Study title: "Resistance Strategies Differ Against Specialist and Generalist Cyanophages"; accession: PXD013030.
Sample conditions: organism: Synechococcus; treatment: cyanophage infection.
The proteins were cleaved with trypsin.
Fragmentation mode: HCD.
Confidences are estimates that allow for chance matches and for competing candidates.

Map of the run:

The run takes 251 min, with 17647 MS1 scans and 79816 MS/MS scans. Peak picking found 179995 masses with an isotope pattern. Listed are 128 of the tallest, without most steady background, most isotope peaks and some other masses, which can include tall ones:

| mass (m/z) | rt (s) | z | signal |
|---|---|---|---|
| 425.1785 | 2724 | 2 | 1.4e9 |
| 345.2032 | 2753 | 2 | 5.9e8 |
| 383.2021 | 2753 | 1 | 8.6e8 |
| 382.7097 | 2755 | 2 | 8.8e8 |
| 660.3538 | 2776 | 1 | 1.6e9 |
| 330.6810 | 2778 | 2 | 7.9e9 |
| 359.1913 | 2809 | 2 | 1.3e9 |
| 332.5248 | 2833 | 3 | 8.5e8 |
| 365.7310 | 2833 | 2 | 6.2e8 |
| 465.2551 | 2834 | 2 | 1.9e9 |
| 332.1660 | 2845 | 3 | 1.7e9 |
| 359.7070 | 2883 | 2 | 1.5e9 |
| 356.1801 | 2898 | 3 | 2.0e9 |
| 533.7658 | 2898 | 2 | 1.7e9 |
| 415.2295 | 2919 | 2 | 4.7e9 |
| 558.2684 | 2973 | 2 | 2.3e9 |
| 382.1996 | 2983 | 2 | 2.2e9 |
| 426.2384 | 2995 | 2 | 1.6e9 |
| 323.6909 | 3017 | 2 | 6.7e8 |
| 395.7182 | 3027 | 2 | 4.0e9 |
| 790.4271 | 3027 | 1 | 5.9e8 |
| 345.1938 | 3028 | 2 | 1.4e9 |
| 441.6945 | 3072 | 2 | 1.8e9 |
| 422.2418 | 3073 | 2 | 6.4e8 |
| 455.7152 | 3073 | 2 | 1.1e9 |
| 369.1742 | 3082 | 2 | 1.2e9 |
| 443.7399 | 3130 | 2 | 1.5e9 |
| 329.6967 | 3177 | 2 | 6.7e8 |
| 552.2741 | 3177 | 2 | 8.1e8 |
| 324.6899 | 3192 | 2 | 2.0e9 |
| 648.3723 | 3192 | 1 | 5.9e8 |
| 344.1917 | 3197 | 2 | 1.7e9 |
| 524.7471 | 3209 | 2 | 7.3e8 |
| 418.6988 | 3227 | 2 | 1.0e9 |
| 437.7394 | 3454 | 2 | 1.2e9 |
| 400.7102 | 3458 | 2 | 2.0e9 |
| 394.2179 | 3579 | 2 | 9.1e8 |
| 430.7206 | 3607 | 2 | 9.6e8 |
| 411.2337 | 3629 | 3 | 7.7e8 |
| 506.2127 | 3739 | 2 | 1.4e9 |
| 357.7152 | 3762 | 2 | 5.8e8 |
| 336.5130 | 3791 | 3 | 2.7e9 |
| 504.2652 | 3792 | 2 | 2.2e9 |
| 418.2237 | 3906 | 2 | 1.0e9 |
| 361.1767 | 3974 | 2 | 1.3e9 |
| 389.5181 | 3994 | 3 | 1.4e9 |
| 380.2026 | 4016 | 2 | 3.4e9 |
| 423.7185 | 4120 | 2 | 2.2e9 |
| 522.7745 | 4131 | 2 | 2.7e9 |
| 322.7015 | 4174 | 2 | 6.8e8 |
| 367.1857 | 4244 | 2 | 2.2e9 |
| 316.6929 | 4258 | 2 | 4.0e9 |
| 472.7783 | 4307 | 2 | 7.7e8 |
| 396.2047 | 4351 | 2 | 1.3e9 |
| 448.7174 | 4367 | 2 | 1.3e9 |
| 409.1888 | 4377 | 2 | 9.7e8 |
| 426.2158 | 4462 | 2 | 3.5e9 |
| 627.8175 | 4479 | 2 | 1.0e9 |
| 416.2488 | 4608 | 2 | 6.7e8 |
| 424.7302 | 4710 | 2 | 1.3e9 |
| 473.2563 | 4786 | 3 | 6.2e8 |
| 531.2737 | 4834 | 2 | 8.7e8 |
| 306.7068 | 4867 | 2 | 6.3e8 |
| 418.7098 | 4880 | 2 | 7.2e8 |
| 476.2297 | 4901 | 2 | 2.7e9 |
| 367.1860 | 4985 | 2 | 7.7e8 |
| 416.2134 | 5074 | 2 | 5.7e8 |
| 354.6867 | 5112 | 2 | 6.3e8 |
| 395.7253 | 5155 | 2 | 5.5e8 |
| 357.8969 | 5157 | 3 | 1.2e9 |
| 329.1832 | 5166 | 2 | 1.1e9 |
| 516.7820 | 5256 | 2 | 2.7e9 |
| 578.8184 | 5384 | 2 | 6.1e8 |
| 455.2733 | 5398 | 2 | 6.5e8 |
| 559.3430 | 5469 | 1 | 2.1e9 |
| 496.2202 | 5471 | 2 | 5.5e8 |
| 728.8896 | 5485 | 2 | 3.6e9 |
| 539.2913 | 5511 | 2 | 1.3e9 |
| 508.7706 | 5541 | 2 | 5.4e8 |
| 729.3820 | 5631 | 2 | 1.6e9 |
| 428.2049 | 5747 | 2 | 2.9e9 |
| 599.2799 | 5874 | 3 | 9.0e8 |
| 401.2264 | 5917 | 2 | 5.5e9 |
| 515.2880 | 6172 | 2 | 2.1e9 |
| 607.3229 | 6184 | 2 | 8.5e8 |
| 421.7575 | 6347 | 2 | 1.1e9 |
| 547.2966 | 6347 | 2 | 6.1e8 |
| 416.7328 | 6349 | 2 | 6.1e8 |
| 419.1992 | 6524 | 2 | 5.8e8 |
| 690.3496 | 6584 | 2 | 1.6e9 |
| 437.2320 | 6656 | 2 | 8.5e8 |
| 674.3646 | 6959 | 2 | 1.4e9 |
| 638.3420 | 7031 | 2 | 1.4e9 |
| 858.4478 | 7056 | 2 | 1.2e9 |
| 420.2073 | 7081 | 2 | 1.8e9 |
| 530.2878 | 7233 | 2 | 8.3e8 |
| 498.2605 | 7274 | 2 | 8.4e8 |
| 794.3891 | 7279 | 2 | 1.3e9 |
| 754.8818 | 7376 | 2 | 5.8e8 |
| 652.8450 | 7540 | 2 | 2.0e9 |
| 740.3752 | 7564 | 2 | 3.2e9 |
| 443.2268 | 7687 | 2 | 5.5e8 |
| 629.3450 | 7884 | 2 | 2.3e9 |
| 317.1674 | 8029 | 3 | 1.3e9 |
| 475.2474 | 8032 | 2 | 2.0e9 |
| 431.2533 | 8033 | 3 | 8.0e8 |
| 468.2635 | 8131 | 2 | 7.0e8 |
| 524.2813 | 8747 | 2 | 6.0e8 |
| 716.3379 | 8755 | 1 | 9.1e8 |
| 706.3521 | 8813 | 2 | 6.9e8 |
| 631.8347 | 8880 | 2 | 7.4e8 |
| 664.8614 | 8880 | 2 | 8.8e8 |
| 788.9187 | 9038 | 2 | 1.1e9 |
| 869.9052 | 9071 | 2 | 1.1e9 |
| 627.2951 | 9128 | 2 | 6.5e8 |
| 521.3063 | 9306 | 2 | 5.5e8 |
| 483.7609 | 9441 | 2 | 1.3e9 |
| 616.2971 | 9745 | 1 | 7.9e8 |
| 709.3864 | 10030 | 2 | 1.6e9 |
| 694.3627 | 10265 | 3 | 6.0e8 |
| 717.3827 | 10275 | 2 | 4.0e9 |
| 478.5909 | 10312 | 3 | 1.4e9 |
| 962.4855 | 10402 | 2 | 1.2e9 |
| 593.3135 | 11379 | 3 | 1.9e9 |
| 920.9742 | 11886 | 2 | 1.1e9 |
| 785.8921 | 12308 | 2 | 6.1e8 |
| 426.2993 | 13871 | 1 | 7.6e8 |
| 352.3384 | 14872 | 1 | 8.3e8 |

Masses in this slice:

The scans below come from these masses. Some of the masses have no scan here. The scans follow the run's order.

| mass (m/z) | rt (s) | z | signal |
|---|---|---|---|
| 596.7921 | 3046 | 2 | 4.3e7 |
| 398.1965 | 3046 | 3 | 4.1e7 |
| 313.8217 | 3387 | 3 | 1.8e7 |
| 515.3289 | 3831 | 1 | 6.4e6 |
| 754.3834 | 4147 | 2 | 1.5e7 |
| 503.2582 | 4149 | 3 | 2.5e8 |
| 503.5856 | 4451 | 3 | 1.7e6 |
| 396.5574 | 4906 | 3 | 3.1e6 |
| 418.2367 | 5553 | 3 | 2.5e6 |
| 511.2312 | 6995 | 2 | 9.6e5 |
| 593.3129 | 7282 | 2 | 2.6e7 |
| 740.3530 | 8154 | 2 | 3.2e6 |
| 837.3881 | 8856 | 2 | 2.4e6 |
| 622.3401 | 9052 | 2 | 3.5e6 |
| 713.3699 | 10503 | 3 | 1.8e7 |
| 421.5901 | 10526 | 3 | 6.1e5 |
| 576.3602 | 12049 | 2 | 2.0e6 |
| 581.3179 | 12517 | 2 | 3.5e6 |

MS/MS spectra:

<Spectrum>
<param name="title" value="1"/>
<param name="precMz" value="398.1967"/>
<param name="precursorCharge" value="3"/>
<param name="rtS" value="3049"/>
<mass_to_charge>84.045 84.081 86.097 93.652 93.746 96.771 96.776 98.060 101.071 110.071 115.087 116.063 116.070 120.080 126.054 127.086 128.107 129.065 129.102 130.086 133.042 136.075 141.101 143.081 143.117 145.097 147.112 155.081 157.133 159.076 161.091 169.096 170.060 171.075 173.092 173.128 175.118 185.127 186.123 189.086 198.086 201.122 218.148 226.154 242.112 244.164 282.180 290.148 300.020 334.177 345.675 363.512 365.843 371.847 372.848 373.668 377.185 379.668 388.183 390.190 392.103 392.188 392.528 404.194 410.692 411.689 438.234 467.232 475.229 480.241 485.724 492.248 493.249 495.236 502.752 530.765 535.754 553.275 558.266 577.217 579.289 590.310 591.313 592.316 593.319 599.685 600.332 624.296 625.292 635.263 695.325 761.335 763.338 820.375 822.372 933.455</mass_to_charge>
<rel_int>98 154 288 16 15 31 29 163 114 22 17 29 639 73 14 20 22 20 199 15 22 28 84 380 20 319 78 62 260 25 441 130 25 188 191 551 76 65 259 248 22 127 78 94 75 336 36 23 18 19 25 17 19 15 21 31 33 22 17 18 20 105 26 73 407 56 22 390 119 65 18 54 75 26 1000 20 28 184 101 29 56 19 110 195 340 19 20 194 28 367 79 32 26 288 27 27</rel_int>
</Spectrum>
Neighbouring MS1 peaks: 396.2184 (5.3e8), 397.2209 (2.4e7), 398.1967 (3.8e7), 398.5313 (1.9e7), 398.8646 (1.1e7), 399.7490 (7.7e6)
Ranked matches: {"STAIK[+57.0215]C[+57.0215]AC[+57.0215]PK": "90%"}
Fragment matches: y(1) +K = 147.11; y(2) +P = 244.16; y(3) +C[+57.0215] = 404.19; y(4) +A = 475.23; y(5) +C[+57.0215] = 635.26; y(6) +K[+57.0215] = 820.38; y(6)^2 = 410.69; y(7) +I = 933.46; y(7)^2 = 467.23; y(8)^2 +A = 502.75; y(9)^2 +T = 553.28; b(2) +ST = 189.09; y(1)-H2O = 129.10; y(1)-NH3 = 130.09; y(2)-H2O = 226.15; b(2)-H2O = 171.08; b(3)-H2O = 242.11; a(2) = 161.09; parent-H2O^3 = 392.19; internal-TA-CO = 145.10; internal-TA-H2O = 155.08; internal-AI-CO = 157.13; internal-TA = 173.09; internal-AI = 185.13; internal-C[+57.0215]AC[+57.0215] = 392.10; internal-K[+57.0215]C[+57.0215]AC[+57.0215] = 577.22; imm(K-NH3) = 84.08; imm(L/I) = 86.10; imm(C(cam)) = 133.04

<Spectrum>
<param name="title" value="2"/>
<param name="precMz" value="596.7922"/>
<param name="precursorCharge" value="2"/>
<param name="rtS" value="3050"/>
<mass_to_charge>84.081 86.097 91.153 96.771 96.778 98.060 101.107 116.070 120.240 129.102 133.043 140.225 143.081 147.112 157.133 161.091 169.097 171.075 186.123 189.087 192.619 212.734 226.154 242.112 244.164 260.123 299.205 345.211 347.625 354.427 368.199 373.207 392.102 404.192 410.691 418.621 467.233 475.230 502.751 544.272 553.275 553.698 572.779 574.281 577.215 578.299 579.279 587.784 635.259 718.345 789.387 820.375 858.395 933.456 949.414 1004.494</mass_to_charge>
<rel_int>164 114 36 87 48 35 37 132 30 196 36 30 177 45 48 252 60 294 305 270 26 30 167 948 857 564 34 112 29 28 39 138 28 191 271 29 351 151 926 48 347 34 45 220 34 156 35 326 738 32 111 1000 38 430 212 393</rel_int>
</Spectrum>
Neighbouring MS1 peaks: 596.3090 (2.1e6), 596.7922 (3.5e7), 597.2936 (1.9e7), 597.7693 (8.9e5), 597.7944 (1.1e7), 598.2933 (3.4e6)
Same neutral mass as scan 1, at another charge and at about the same time. Recurring here: that scan's y(4), y(5), y(6), y(6)^2, y(7), y(7)^2, y(8)^2 and y(9)^2.
Ranked matches: {"STAIK[+57.0215]C[+57.0215]AC[+57.0215]PK": "90%"}
Fragment matches: y(1) +K = 147.11; y(2) +P = 244.16; y(3) +C[+57.0215] = 404.19; y(4) +A = 475.23; y(5) +C[+57.0215] = 635.26; y(6) +K[+57.0215] = 820.38; y(6)^2 = 410.69; y(7) +I = 933.46; y(7)^2 = 467.23; y(8) +A = 1004.49; y(8)^2 = 502.75; y(9)^2 +T = 553.28; b(2) +ST = 189.09; b(3) +A = 260.12; b(4) +I = 373.21; b(6) +K[+57.0215]C[+57.0215] = 718.35; b(7) +A = 789.39; b(8) +C[+57.0215] = 949.41; y(1)-H2O = 129.10; y(2)-H2O = 226.15; y(9)-H2O^2 = 544.27; b(2)-H2O = 171.08; b(3)-H2O = 242.11; a(2) = 161.09; a(4) = 345.21; parent-H2O^2 = 587.78; internal-IK[+57.0215] = 299.21; internal-C[+57.0215]AC[+57.0215] = 392.10; internal-K[+57.0215]C[+57.0215]AC[+57.0215] = 577.22; imm(K-NH3) = 84.08; imm(L/I) = 86.10; imm(K) = 101.11; imm(C(cam)) = 133.04

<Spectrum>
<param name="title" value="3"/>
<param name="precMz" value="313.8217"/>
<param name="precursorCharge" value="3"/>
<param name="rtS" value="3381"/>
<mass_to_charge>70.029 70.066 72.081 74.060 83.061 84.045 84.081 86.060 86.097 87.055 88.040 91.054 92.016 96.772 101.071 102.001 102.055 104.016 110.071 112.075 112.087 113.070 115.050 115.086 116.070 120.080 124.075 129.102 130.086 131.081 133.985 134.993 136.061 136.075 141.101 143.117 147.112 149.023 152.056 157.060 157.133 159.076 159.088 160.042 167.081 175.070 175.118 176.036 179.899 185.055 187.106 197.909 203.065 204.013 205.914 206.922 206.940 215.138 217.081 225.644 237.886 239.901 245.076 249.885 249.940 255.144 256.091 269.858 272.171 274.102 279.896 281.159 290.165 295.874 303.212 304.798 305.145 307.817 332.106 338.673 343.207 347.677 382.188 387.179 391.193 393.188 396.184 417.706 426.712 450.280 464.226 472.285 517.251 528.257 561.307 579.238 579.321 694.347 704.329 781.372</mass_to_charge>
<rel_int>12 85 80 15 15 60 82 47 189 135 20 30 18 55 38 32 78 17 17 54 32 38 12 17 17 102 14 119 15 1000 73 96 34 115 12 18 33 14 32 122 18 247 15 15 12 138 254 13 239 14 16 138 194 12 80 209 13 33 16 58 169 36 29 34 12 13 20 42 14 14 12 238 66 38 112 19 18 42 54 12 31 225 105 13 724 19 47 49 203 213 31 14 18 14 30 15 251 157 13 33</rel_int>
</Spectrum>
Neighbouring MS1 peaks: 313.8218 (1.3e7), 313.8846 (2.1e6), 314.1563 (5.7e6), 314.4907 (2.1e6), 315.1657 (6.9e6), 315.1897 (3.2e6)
Ranked matches: {"SASDEFKR": "99%"}
Fragment matches: y(1) +R = 175.12; y(2) +K = 303.21; y(3) +F = 450.28; y(3)^2 = 225.64; y(4) +E = 579.32; y(4)^2 = 290.17; y(5) +D = 694.35; y(5)^2 = 347.68; y(6) +S = 781.37; y(6)^2 = 391.19; y(7)^2 +A = 426.71; b(2) +SA = 159.08; y(4)-H2O = 561.31; y(4)-H2O^2 = 281.16; y(5)-H2O^2 = 338.67; y(6)-H2O^2 = 382.19; y(7)-H2O^2 = 417.71; a(2) = 131.08; parent-H2O^3 = 307.82; internal-SD-CO = 175.07; internal-SD-H2O = 185.06; internal-SD = 203.07; internal-DE-CO = 217.08; internal-DE = 245.08; internal-ASD-H2O = 256.09; internal-ASD = 274.10; internal-SDE = 332.11; imm(E-H2O) = 84.05; imm(K-NH3) = 84.08; imm(D) = 88.04; imm(E) = 102.06; imm(R-NH3) = 112.09; imm(F) = 120.08

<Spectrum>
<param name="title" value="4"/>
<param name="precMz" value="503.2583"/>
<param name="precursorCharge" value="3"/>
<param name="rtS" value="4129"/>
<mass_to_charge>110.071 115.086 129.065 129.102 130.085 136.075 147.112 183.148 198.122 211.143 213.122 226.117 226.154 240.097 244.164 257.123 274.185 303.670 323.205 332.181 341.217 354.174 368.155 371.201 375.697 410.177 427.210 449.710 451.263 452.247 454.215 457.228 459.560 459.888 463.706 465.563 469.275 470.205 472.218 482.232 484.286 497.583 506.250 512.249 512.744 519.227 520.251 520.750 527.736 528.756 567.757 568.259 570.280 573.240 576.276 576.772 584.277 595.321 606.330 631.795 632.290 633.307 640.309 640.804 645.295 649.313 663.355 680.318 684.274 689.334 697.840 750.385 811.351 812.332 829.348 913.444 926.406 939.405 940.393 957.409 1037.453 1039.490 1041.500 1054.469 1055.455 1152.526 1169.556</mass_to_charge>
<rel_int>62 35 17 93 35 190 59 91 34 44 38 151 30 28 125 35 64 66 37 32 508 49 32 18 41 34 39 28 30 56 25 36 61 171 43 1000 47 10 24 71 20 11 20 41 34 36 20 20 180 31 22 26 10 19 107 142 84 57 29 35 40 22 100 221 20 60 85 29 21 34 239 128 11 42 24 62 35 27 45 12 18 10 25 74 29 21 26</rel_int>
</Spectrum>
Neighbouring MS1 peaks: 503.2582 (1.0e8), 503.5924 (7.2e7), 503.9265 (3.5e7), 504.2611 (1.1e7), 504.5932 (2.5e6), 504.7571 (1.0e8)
Ranked matches: {"LPQQQYSGHQPPK": "99%"}
Fragment matches: y(1) +K = 147.11; y(2) +P = 244.16; y(3) +P = 341.22; y(4) +Q = 469.28; y(5) +H = 606.33; y(5)^2 = 303.67; y(6) +G = 663.36; y(6)^2 = 332.18; y(7) +S = 750.39; y(7)^2 = 375.70; y(8) +Y = 913.44; y(8)^2 = 457.23; y(9) +Q = 1041.50; y(10) +Q = 1169.56; y(11)^2 +Q = 649.31; y(12)^2 +P = 697.84; y(12)^3 = 465.56; b(2) +LP = 211.14; b(5) +QQQ = 595.32; b(9) = 1039.49; b(9)^2 = 520.25; b(10)^2 +Q = 584.28; y(1)-H2O = 129.10; y(1)-NH3 = 130.09; y(2)-H2O = 226.15; y(3)-H2O = 323.21; y(4)-H2O = 451.26; y(4)-NH3 = 452.25; y(9)-H2O^2 = 512.25; y(9)-NH3^2 = 512.74; y(10)-NH3 = 1152.53; y(10)-H2O^2 = 576.28; y(10)-NH3^2 = 576.77; y(11)-H2O^2 = 640.31; y(11)-NH3^2 = 640.80; y(12)-NH3^2 = 689.33; a(2) = 183.15; parent-NH3^3 = 497.58; internal-PQ-CO = 198.12; internal-PQ = 226.12; internal-QQ = 257.12; internal-PQQ = 354.17; internal-SGHQ = 410.18; internal-PQQQ = 482.23; internal-PQQQY = 645.30; imm(H) = 110.07; imm(Y) = 136.08; b(9)^2+i = 520.75

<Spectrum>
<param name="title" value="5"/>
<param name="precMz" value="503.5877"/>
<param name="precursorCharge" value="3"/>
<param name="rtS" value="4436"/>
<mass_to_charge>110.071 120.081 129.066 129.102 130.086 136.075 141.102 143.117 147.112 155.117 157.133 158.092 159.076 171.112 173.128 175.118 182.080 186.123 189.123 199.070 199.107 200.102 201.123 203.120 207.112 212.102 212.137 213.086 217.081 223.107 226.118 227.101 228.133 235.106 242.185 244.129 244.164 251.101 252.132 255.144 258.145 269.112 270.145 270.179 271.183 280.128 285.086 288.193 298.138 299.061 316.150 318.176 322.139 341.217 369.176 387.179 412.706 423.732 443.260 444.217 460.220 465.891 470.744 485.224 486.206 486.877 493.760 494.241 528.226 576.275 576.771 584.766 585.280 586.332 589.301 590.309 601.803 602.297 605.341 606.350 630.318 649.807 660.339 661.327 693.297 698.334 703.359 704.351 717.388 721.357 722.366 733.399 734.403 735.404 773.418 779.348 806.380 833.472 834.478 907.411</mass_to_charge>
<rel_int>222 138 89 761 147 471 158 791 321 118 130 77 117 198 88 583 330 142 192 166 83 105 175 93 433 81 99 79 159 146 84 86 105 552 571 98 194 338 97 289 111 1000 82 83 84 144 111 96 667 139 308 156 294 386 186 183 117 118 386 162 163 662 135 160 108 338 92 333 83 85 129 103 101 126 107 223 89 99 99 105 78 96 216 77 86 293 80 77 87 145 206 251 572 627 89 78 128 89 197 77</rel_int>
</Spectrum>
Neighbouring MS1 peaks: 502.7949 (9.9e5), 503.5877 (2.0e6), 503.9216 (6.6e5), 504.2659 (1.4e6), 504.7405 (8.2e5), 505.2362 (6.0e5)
Ranked matches: {"LPQ[+0.9840]QQYSGHQPPK": "15%", "LPQQQYSGHQ[+0.9840]PPK": "10%", "LPQQ[+0.9840]QYSGHQPPK": "10%", "LPQQQ[+0.9840]YSGHQPPK": "5%", "none of these": "60%"}
Fragment matches, taking the likeliest candidate: y(1) +K = 147.11; y(2) +P = 244.16; y(3) +P = 341.22; y(3)^2 = 171.11; y(10)^2 = 585.28; y(11)^2 +Q[+0.9840] = 649.81; y(12)^2 +P = 698.33; y(12)^3 = 465.89; b(10)^2 = 584.77; y(1)-H2O = 129.10; y(1)-NH3 = 130.09; y(5)-NH3 = 589.30; y(10)-H2O^2 = 576.28; y(10)-NH3^2 = 576.77; imm(H) = 110.07; imm(Y) = 136.08

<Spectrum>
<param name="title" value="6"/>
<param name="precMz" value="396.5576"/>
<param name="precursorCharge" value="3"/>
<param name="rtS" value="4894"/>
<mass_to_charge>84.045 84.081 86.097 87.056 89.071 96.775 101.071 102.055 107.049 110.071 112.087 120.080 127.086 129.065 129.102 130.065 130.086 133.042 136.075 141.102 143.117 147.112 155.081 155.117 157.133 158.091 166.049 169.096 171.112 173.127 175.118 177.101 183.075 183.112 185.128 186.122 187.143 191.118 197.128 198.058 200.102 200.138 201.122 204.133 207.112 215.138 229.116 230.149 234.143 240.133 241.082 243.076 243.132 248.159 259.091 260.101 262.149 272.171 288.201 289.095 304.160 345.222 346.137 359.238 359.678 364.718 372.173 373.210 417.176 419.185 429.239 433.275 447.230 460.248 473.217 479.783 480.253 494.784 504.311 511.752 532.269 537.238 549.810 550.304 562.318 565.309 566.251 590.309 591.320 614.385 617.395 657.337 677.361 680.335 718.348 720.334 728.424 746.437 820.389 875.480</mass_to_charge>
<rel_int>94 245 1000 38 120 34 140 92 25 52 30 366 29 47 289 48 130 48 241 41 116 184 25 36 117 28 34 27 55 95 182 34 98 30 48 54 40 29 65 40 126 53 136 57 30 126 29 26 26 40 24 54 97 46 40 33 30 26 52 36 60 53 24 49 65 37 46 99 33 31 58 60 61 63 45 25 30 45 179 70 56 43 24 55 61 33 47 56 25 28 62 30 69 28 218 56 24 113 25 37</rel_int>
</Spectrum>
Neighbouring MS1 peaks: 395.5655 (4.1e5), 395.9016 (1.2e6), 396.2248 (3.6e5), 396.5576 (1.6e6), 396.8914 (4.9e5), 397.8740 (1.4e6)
Ranked matches: {"AQLEEIAK[+57.0215]TK": "90%"}
Fragment matches: y(1) +K = 147.11; y(2) +T = 248.16; y(3) +K[+57.0215] = 433.28; y(4) +A = 504.31; y(5) +I = 617.40; y(6) +E = 746.44; y(7) +E = 875.48; y(8)^2 +L = 494.78; b(2) +AQ = 200.10; y(1)-H2O = 129.10; y(1)-NH3 = 130.09; y(2)-H2O = 230.15; y(6)-H2O = 728.42; y(6)-H2O^2 = 364.72; y(7)-H2O^2 = 429.24; y(9)-H2O^2 = 549.81; y(9)-NH3^2 = 550.30; b(2)-NH3 = 183.08; internal-LEE = 372.17; imm(E-H2O) = 84.05; imm(K-NH3) = 84.08; imm(L/I) = 86.10; imm(Q) = 101.07; imm(E) = 102.06

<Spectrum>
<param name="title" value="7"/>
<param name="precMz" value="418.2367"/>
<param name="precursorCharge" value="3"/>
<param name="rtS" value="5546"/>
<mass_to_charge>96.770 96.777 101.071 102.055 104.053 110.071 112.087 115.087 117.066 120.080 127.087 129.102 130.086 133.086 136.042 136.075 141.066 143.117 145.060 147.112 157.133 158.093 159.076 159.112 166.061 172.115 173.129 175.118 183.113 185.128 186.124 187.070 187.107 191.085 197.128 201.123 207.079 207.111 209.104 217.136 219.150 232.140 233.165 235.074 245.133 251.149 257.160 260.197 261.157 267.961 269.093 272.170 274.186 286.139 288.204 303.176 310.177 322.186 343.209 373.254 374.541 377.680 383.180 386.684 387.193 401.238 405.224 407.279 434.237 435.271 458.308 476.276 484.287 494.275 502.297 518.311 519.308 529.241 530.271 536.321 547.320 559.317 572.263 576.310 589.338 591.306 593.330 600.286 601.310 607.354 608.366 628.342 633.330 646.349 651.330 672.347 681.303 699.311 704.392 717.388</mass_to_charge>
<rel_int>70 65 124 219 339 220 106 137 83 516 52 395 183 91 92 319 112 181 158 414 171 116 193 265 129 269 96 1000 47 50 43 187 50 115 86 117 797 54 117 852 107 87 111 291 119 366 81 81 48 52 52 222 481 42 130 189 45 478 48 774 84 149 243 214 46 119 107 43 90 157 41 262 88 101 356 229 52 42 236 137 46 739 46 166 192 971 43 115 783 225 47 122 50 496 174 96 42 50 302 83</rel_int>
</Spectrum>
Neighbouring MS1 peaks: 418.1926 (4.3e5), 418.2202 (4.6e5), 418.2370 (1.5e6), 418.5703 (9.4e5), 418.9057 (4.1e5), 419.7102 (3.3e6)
Ranked matches: {"IHAITASGEVVR": "99%"}
Fragment matches: y(1) +R = 175.12; y(2) +V = 274.19; y(3) +V = 373.25; y(4) +E = 502.30; y(5) +G = 559.32; y(6) +S = 646.35; y(7) +A = 717.39; b(2) +IH = 251.15; b(3) +A = 322.19; b(4) +I = 435.27; b(5) +T = 536.32; b(6) +A = 607.35; y(1)-NH3 = 158.09; y(2)-NH3 = 257.16; y(4)-H2O = 484.29; y(6)-H2O = 628.34; b(5)-H2O = 518.31; b(6)-H2O = 589.34; internal-GEV = 286.14; imm(E) = 102.06; imm(H) = 110.07; imm(R-NH3) = 112.09

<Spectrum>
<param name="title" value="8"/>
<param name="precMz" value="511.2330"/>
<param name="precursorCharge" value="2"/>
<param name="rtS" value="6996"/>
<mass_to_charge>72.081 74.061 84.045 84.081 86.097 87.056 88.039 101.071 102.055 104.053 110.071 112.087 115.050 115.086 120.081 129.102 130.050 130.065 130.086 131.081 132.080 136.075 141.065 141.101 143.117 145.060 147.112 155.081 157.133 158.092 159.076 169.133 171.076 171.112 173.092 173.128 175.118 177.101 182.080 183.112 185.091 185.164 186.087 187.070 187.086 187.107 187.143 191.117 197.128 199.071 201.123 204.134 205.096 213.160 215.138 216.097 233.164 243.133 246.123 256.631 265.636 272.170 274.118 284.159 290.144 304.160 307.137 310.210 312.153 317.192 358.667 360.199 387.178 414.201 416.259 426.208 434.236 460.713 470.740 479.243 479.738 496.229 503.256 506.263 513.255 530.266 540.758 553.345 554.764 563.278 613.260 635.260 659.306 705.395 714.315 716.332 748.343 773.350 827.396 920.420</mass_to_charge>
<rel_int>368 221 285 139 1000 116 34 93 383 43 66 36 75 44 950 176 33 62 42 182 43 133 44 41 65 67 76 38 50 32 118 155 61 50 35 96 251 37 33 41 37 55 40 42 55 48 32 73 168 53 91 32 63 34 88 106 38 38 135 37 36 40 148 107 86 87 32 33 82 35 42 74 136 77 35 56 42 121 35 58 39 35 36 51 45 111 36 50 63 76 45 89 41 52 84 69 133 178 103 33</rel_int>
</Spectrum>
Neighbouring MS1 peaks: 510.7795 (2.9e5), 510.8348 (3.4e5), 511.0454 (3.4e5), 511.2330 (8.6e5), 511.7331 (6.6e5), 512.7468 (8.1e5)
Ranked matches: {"SWITDN[+0.9840]ER": "35%", "none of these": "65%"}
Fragment matches: y(1) +R = 175.12; y(2) +E = 304.16; y(5) +TDN[+0.9840] = 635.26; y(6) +I = 748.34; b(2) +SW = 274.12; y(1)-NH3 = 158.09; a(2) = 246.12; imm(T) = 74.06; imm(E-H2O) = 84.05; imm(L/I) = 86.10; imm(D) = 88.04; imm(E) = 102.06; imm(R-NH3) = 112.09

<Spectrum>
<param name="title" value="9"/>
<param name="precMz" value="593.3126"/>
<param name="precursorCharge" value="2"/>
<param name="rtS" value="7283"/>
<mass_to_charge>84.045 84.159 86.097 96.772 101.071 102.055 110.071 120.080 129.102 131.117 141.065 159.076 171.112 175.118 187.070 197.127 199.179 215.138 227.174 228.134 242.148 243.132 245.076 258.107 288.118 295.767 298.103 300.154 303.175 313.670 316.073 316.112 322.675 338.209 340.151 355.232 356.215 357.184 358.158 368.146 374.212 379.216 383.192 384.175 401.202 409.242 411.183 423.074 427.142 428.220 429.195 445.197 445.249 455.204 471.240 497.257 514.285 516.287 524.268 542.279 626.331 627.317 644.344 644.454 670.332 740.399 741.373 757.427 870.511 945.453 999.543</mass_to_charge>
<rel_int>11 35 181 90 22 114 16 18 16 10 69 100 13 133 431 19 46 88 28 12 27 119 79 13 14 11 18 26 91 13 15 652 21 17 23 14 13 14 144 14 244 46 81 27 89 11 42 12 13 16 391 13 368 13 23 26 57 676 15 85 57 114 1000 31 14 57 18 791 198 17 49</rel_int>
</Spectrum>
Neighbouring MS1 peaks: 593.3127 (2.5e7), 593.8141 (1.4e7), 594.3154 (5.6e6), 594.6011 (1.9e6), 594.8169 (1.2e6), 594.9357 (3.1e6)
Ranked matches: {"ADELLQAAAQR": "99%"}
Fragment matches: y(1) +R = 175.12; y(2) +Q = 303.18; y(3) +A = 374.21; y(4) +A = 445.25; y(5) +A = 516.29; y(6) +Q = 644.34; y(6)^2 = 322.68; y(7) +L = 757.43; y(7)^2 = 379.22; y(8) +L = 870.51; y(9) +E = 999.54; b(2) +AD = 187.07; b(3) +E = 316.11; b(4) +L = 429.20; b(5) +L = 542.28; b(6) +Q = 670.33; b(7) +A = 741.37; y(3)-NH3 = 357.18; y(4)-NH3 = 428.22; y(6)-NH3 = 627.32; y(7)-NH3 = 740.40; b(3)-H2O = 298.10; b(4)-H2O = 411.18; b(5)-H2O = 524.27; a(2) = 159.08; a(3) = 288.12; a(4) = 401.20; a(5) = 514.29; internal-LL-CO = 199.18; internal-EL-CO = 215.14; internal-LL = 227.17; internal-LQ = 242.15; internal-EL = 243.13; internal-DE = 245.08; internal-DEL-H2O = 340.15; internal-LLQ = 355.23; internal-ELL = 356.22; internal-DEL = 358.16; internal-DELL = 471.24; imm(E-H2O) = 84.05; imm(L/I) = 86.10; imm(Q) = 101.07; imm(E) = 102.06

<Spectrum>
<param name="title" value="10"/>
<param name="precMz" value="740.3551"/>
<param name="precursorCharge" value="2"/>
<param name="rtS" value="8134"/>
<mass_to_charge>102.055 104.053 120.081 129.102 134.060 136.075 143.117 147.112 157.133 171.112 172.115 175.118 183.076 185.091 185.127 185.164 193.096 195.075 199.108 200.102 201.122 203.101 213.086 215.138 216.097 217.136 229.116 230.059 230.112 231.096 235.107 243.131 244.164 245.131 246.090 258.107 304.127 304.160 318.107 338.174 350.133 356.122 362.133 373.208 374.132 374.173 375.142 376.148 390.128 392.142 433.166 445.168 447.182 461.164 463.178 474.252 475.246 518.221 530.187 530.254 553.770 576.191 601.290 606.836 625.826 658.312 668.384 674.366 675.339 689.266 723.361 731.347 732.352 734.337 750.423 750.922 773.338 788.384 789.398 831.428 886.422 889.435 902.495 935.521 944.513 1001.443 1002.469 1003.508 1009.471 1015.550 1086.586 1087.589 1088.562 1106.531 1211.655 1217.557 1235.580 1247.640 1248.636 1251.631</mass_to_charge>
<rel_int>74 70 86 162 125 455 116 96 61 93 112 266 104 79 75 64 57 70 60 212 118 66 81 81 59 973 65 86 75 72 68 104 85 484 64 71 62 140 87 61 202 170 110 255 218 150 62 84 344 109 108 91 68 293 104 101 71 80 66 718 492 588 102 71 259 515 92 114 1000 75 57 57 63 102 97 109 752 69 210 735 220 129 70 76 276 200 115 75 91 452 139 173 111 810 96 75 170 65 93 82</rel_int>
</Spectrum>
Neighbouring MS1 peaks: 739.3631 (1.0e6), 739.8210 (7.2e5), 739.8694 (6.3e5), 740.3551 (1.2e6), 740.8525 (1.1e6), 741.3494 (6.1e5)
Ranked matches: {"MIEPGYDSLTPEK": "99%"}
Fragment matches: y(1) +K = 147.11; y(3) +PE = 373.21; y(4) +T = 474.25; y(6) +SL = 674.37; y(7) +D = 789.40; y(9) +GY = 1009.47; y(10) +P = 1106.53; y(10)^2 = 553.77; y(11) +E = 1235.58; b(2) +MI = 245.13; b(3) +E = 374.17; y(1)-H2O = 129.10; y(11)-H2O = 1217.56; a(2) = 217.14; parent-H2O^2 = 731.35; internal-EPGY = 447.18; imm(E) = 102.06; imm(M) = 104.05; imm(Y) = 136.08

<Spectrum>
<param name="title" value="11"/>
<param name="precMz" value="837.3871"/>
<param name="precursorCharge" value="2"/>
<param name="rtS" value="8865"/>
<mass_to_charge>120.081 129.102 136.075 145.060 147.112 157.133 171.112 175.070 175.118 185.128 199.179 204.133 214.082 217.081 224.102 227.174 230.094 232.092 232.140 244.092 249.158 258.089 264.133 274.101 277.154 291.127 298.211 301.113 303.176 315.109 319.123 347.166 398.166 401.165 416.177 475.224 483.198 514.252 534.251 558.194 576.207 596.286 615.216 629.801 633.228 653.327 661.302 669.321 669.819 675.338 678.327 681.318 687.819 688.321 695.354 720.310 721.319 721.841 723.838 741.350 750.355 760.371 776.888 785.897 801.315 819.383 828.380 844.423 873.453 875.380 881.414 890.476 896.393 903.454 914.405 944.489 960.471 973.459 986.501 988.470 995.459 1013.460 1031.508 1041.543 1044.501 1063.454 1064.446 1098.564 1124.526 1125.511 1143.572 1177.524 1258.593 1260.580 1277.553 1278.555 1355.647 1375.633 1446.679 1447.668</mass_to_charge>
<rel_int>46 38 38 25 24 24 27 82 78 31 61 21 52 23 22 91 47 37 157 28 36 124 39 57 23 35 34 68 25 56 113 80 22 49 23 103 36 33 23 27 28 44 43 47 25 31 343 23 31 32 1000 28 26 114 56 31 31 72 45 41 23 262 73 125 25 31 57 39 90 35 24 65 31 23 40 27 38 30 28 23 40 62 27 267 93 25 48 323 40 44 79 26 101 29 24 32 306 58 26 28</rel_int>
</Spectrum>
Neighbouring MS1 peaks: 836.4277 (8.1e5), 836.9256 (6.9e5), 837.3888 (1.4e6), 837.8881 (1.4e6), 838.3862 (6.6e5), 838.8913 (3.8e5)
Ranked matches: {"SSGSPC[+57.0215]GPALVWQDGR": "99%"}
Fragment matches: y(1) +R = 175.12; y(2) +G = 232.14; y(3) +D = 347.17; y(4) +Q = 475.22; y(5) +W = 661.30; y(6) +V = 760.37; y(7) +L = 873.45; y(8) +A = 944.49; y(9) +P = 1041.54; y(10) +G = 1098.56; y(11) +C[+57.0215] = 1258.59; y(11)^2 = 629.80; y(12) +P = 1355.65; y(12)^2 = 678.33; y(13)^2 +S = 721.84; y(14)^2 +G = 750.36; b(2) +SS = 175.07; b(3) +G = 232.09; b(4) +S = 319.12; b(5) +P = 416.18; b(6) +C[+57.0215] = 576.21; b(7) +G = 633.23; b(9) +PA = 801.32; b(10) +L = 914.41; b(11) +V = 1013.46; y(12)-H2O^2 = 669.32; y(12)-NH3^2 = 669.82; y(14)-H2O^2 = 741.35; b(3)-H2O = 214.08; b(4)-H2O = 301.11; b(5)-H2O = 398.17; b(6)-H2O = 558.19; b(7)-H2O = 615.22; b(10)-H2O = 896.39; b(11)-H2O = 995.46; a(4) = 291.13; parent-H2O^2 = 828.38; internal-SG = 145.06; internal-AL-CO = 157.13; internal-AL = 185.13; internal-PC[+57.0215]-CO = 230.09; internal-QD = 244.09; internal-PC[+57.0215] = 258.09; internal-PC[+57.0215]G = 315.11; internal-PC[+57.0215]GPA = 483.20; internal-PC[+57.0215]GPAL = 596.29

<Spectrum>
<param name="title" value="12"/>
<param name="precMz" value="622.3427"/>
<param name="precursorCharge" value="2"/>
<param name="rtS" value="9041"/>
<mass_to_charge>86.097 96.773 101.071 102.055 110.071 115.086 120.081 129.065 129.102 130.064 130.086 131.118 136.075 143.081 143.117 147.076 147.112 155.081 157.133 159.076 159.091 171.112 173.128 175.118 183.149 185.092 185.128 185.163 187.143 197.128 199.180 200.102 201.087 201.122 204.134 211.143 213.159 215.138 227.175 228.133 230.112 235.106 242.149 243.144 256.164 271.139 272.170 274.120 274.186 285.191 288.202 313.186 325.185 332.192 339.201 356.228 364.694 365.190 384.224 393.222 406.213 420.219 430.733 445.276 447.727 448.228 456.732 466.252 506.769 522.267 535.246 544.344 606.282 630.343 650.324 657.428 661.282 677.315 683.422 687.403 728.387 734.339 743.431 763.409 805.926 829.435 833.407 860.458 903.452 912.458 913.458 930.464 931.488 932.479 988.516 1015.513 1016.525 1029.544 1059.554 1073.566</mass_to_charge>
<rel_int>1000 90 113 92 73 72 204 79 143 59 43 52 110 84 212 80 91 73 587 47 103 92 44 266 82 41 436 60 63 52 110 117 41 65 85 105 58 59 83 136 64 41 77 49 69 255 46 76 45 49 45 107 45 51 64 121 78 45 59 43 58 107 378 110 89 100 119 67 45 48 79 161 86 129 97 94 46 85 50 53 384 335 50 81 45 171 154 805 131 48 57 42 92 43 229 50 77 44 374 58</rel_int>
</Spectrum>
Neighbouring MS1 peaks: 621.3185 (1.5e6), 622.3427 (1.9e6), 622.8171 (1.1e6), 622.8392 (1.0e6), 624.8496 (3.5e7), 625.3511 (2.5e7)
Ranked matches: {"AIAGAPLQEAFR": "99%"}
Fragment matches: y(1) +R = 175.12; y(3) +AF = 393.22; y(4) +E = 522.27; y(5) +Q = 650.32; y(6) +L = 763.41; y(7) +P = 860.46; y(7)^2 = 430.73; y(8) +A = 931.49; y(8)^2 = 466.25; y(9) +G = 988.52; y(10) +A = 1059.55; b(2) +AI = 185.13; b(3) +A = 256.16; b(4) +G = 313.19; b(5) +A = 384.22; a(2) = 157.13; a(4) = 285.19; a(5) = 356.23; internal-AG = 129.07; internal-PL-CO = 183.15; internal-AGA = 200.10; internal-EA = 201.09; internal-PL = 211.14; internal-LQ = 242.15; internal-PLQ = 339.20; imm(L/I) = 86.10; imm(Q) = 101.07; imm(E) = 102.06; imm(F) = 120.08

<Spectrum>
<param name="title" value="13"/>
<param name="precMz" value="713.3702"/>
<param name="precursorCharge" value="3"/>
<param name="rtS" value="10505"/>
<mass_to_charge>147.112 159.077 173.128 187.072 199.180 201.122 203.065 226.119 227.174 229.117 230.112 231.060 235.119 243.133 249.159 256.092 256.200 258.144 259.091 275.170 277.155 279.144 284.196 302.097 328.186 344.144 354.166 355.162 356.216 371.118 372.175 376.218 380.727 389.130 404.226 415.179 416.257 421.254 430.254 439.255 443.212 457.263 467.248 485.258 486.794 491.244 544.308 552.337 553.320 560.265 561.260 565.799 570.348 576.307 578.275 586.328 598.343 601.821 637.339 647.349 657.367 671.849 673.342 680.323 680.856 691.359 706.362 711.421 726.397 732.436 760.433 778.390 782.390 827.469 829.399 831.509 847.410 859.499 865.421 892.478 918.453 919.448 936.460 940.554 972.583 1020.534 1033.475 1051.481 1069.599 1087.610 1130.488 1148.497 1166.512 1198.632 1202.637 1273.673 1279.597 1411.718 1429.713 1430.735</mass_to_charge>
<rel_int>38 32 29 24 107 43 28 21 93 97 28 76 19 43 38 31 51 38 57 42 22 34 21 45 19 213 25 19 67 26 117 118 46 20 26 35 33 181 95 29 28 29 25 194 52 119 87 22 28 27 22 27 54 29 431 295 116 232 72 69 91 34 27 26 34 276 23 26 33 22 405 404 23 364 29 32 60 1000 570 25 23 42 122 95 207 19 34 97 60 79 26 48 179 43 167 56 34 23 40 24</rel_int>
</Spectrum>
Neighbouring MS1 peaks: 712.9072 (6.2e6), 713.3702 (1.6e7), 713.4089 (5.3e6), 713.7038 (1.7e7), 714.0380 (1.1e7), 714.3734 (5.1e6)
Ranked matches: unassigned

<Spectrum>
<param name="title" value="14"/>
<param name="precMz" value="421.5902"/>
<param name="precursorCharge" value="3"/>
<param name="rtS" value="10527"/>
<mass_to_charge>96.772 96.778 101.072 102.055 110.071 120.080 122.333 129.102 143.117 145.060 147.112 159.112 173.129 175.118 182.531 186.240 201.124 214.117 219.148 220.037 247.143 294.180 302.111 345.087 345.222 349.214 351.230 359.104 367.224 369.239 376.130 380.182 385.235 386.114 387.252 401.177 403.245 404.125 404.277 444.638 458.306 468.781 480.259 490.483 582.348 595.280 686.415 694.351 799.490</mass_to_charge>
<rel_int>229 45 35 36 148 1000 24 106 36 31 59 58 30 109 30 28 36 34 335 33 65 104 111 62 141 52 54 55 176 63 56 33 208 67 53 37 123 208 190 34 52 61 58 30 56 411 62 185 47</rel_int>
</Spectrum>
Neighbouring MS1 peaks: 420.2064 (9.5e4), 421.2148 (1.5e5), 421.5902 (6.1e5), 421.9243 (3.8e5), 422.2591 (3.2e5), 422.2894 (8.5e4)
Ranked matches: {"VNLHLEVLGIR": "90%"}
Fragment matches: y(1) +R = 175.12; y(3) +GI = 345.22; y(4) +L = 458.31; y(6) +EV = 686.42; y(8)^2 +HL = 468.78; y(10)^2 +NL = 582.35; b(2) +VN = 214.12; imm(E) = 102.06; imm(H) = 110.07

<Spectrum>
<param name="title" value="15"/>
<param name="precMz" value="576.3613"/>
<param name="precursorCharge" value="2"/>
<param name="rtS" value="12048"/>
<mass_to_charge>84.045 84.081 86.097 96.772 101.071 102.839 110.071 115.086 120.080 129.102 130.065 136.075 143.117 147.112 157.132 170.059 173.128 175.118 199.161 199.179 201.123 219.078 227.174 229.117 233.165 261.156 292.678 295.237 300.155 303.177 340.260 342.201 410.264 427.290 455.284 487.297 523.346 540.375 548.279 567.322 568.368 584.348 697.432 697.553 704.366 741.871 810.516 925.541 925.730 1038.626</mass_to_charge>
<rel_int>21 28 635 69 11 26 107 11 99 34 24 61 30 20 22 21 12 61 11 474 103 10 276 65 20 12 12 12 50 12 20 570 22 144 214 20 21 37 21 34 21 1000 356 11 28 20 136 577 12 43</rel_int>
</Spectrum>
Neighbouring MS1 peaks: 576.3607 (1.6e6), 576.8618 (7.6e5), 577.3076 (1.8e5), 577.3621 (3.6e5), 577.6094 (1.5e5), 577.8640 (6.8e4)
Ranked matches: {"LLDILPALQR": "99%"}
Fragment matches: y(1) +R = 175.12; y(2) +Q = 303.18; y(4) +AL = 487.30; y(5) +P = 584.35; y(5)^2 = 292.68; y(6) +L = 697.43; y(7) +I = 810.52; y(8) +D = 925.54; y(9) +L = 1038.63; b(2) +LL = 227.17; b(3) +D = 342.20; b(4) +I = 455.28; b(5) +L = 568.37; y(5)-NH3 = 567.32; a(2) = 199.18; a(4) = 427.29; a(5) = 540.38; internal-LD-CO = 201.12; internal-LD = 229.12; imm(Q-NH3) = 84.05; imm(L/I) = 86.10; imm(Q) = 101.07

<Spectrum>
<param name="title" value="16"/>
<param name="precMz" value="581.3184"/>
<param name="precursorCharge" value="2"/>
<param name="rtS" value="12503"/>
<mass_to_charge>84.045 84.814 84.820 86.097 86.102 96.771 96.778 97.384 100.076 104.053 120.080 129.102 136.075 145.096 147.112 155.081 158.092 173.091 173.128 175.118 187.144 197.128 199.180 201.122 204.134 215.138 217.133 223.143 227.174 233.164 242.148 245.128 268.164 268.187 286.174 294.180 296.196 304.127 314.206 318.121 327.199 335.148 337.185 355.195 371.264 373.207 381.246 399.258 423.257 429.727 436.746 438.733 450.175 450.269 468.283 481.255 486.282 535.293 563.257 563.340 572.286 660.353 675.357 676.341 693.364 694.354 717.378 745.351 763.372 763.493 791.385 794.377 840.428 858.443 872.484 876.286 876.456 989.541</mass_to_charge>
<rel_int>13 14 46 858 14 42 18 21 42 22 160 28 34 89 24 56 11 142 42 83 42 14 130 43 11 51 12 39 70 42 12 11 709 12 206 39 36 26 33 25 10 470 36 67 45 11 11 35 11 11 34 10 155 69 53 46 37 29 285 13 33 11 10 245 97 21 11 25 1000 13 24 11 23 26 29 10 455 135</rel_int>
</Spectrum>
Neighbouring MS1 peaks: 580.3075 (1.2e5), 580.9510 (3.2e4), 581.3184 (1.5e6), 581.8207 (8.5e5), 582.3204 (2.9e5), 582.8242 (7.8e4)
Ranked matches: {"ATLLSLLDC[+57.0215]R": "99%"}
Fragment matches: y(1) +R = 175.12; y(2) +C[+57.0215] = 335.15; y(3) +D = 450.18; y(4) +L = 563.26; y(5) +L = 676.34; y(6) +S = 763.37; y(7) +L = 876.46; y(7)^2 = 438.73; y(8) +L = 989.54; b(2) +AT = 173.09; b(3) +L = 286.17; b(4) +L = 399.26; y(1)-NH3 = 158.09; y(2)-NH3 = 318.12; y(7)-H2O = 858.44; y(7)-H2O^2 = 429.73; b(2)-H2O = 155.08; b(3)-H2O = 268.16; b(4)-H2O = 381.25; b(5)-H2O = 468.28; a(2) = 145.10; a(4) = 371.26; internal-LS-CO = 173.13; internal-TL-CO = 187.14; internal-TL-H2O = 197.13; internal-LL-CO = 199.18; internal-LS = 201.12; internal-TL = 215.14; internal-LL = 227.17; internal-LLS-H2O = 296.20; internal-LLS = 314.21; imm(L/I) = 86.10

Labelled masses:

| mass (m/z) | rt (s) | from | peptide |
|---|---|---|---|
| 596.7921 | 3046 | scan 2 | STAIK[+57.0215]C[+57.0215]AC[+57.0215]PK |
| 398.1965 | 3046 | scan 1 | STAIK[+57.0215]C[+57.0215]AC[+57.0215]PK |
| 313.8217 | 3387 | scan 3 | SASDEFKR |
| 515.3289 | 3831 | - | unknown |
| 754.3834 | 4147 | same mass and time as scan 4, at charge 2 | LPQQQYSGHQPPK |
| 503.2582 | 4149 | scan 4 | LPQQQYSGHQPPK |
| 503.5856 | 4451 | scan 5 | LPQ[+0.9840]QQYSGHQPPK (only a guess) |
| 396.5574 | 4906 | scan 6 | AQLEEIAK[+57.0215]TK |
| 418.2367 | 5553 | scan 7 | IHAITASGEVVR |
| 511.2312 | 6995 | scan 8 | SWITDN[+0.9840]ER (only a guess) |
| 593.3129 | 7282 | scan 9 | ADELLQAAAQR |
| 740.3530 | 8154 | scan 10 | MIEPGYDSLTPEK |
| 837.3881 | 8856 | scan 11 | SSGSPC[+57.0215]GPALVWQDGR |
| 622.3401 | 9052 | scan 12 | AIAGAPLQEAFR |
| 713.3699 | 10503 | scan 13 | unknown |
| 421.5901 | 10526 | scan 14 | VNLHLEVLGIR |
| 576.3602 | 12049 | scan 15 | LLDILPALQR |
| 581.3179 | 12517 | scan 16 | ATLLSLLDC[+57.0215]R |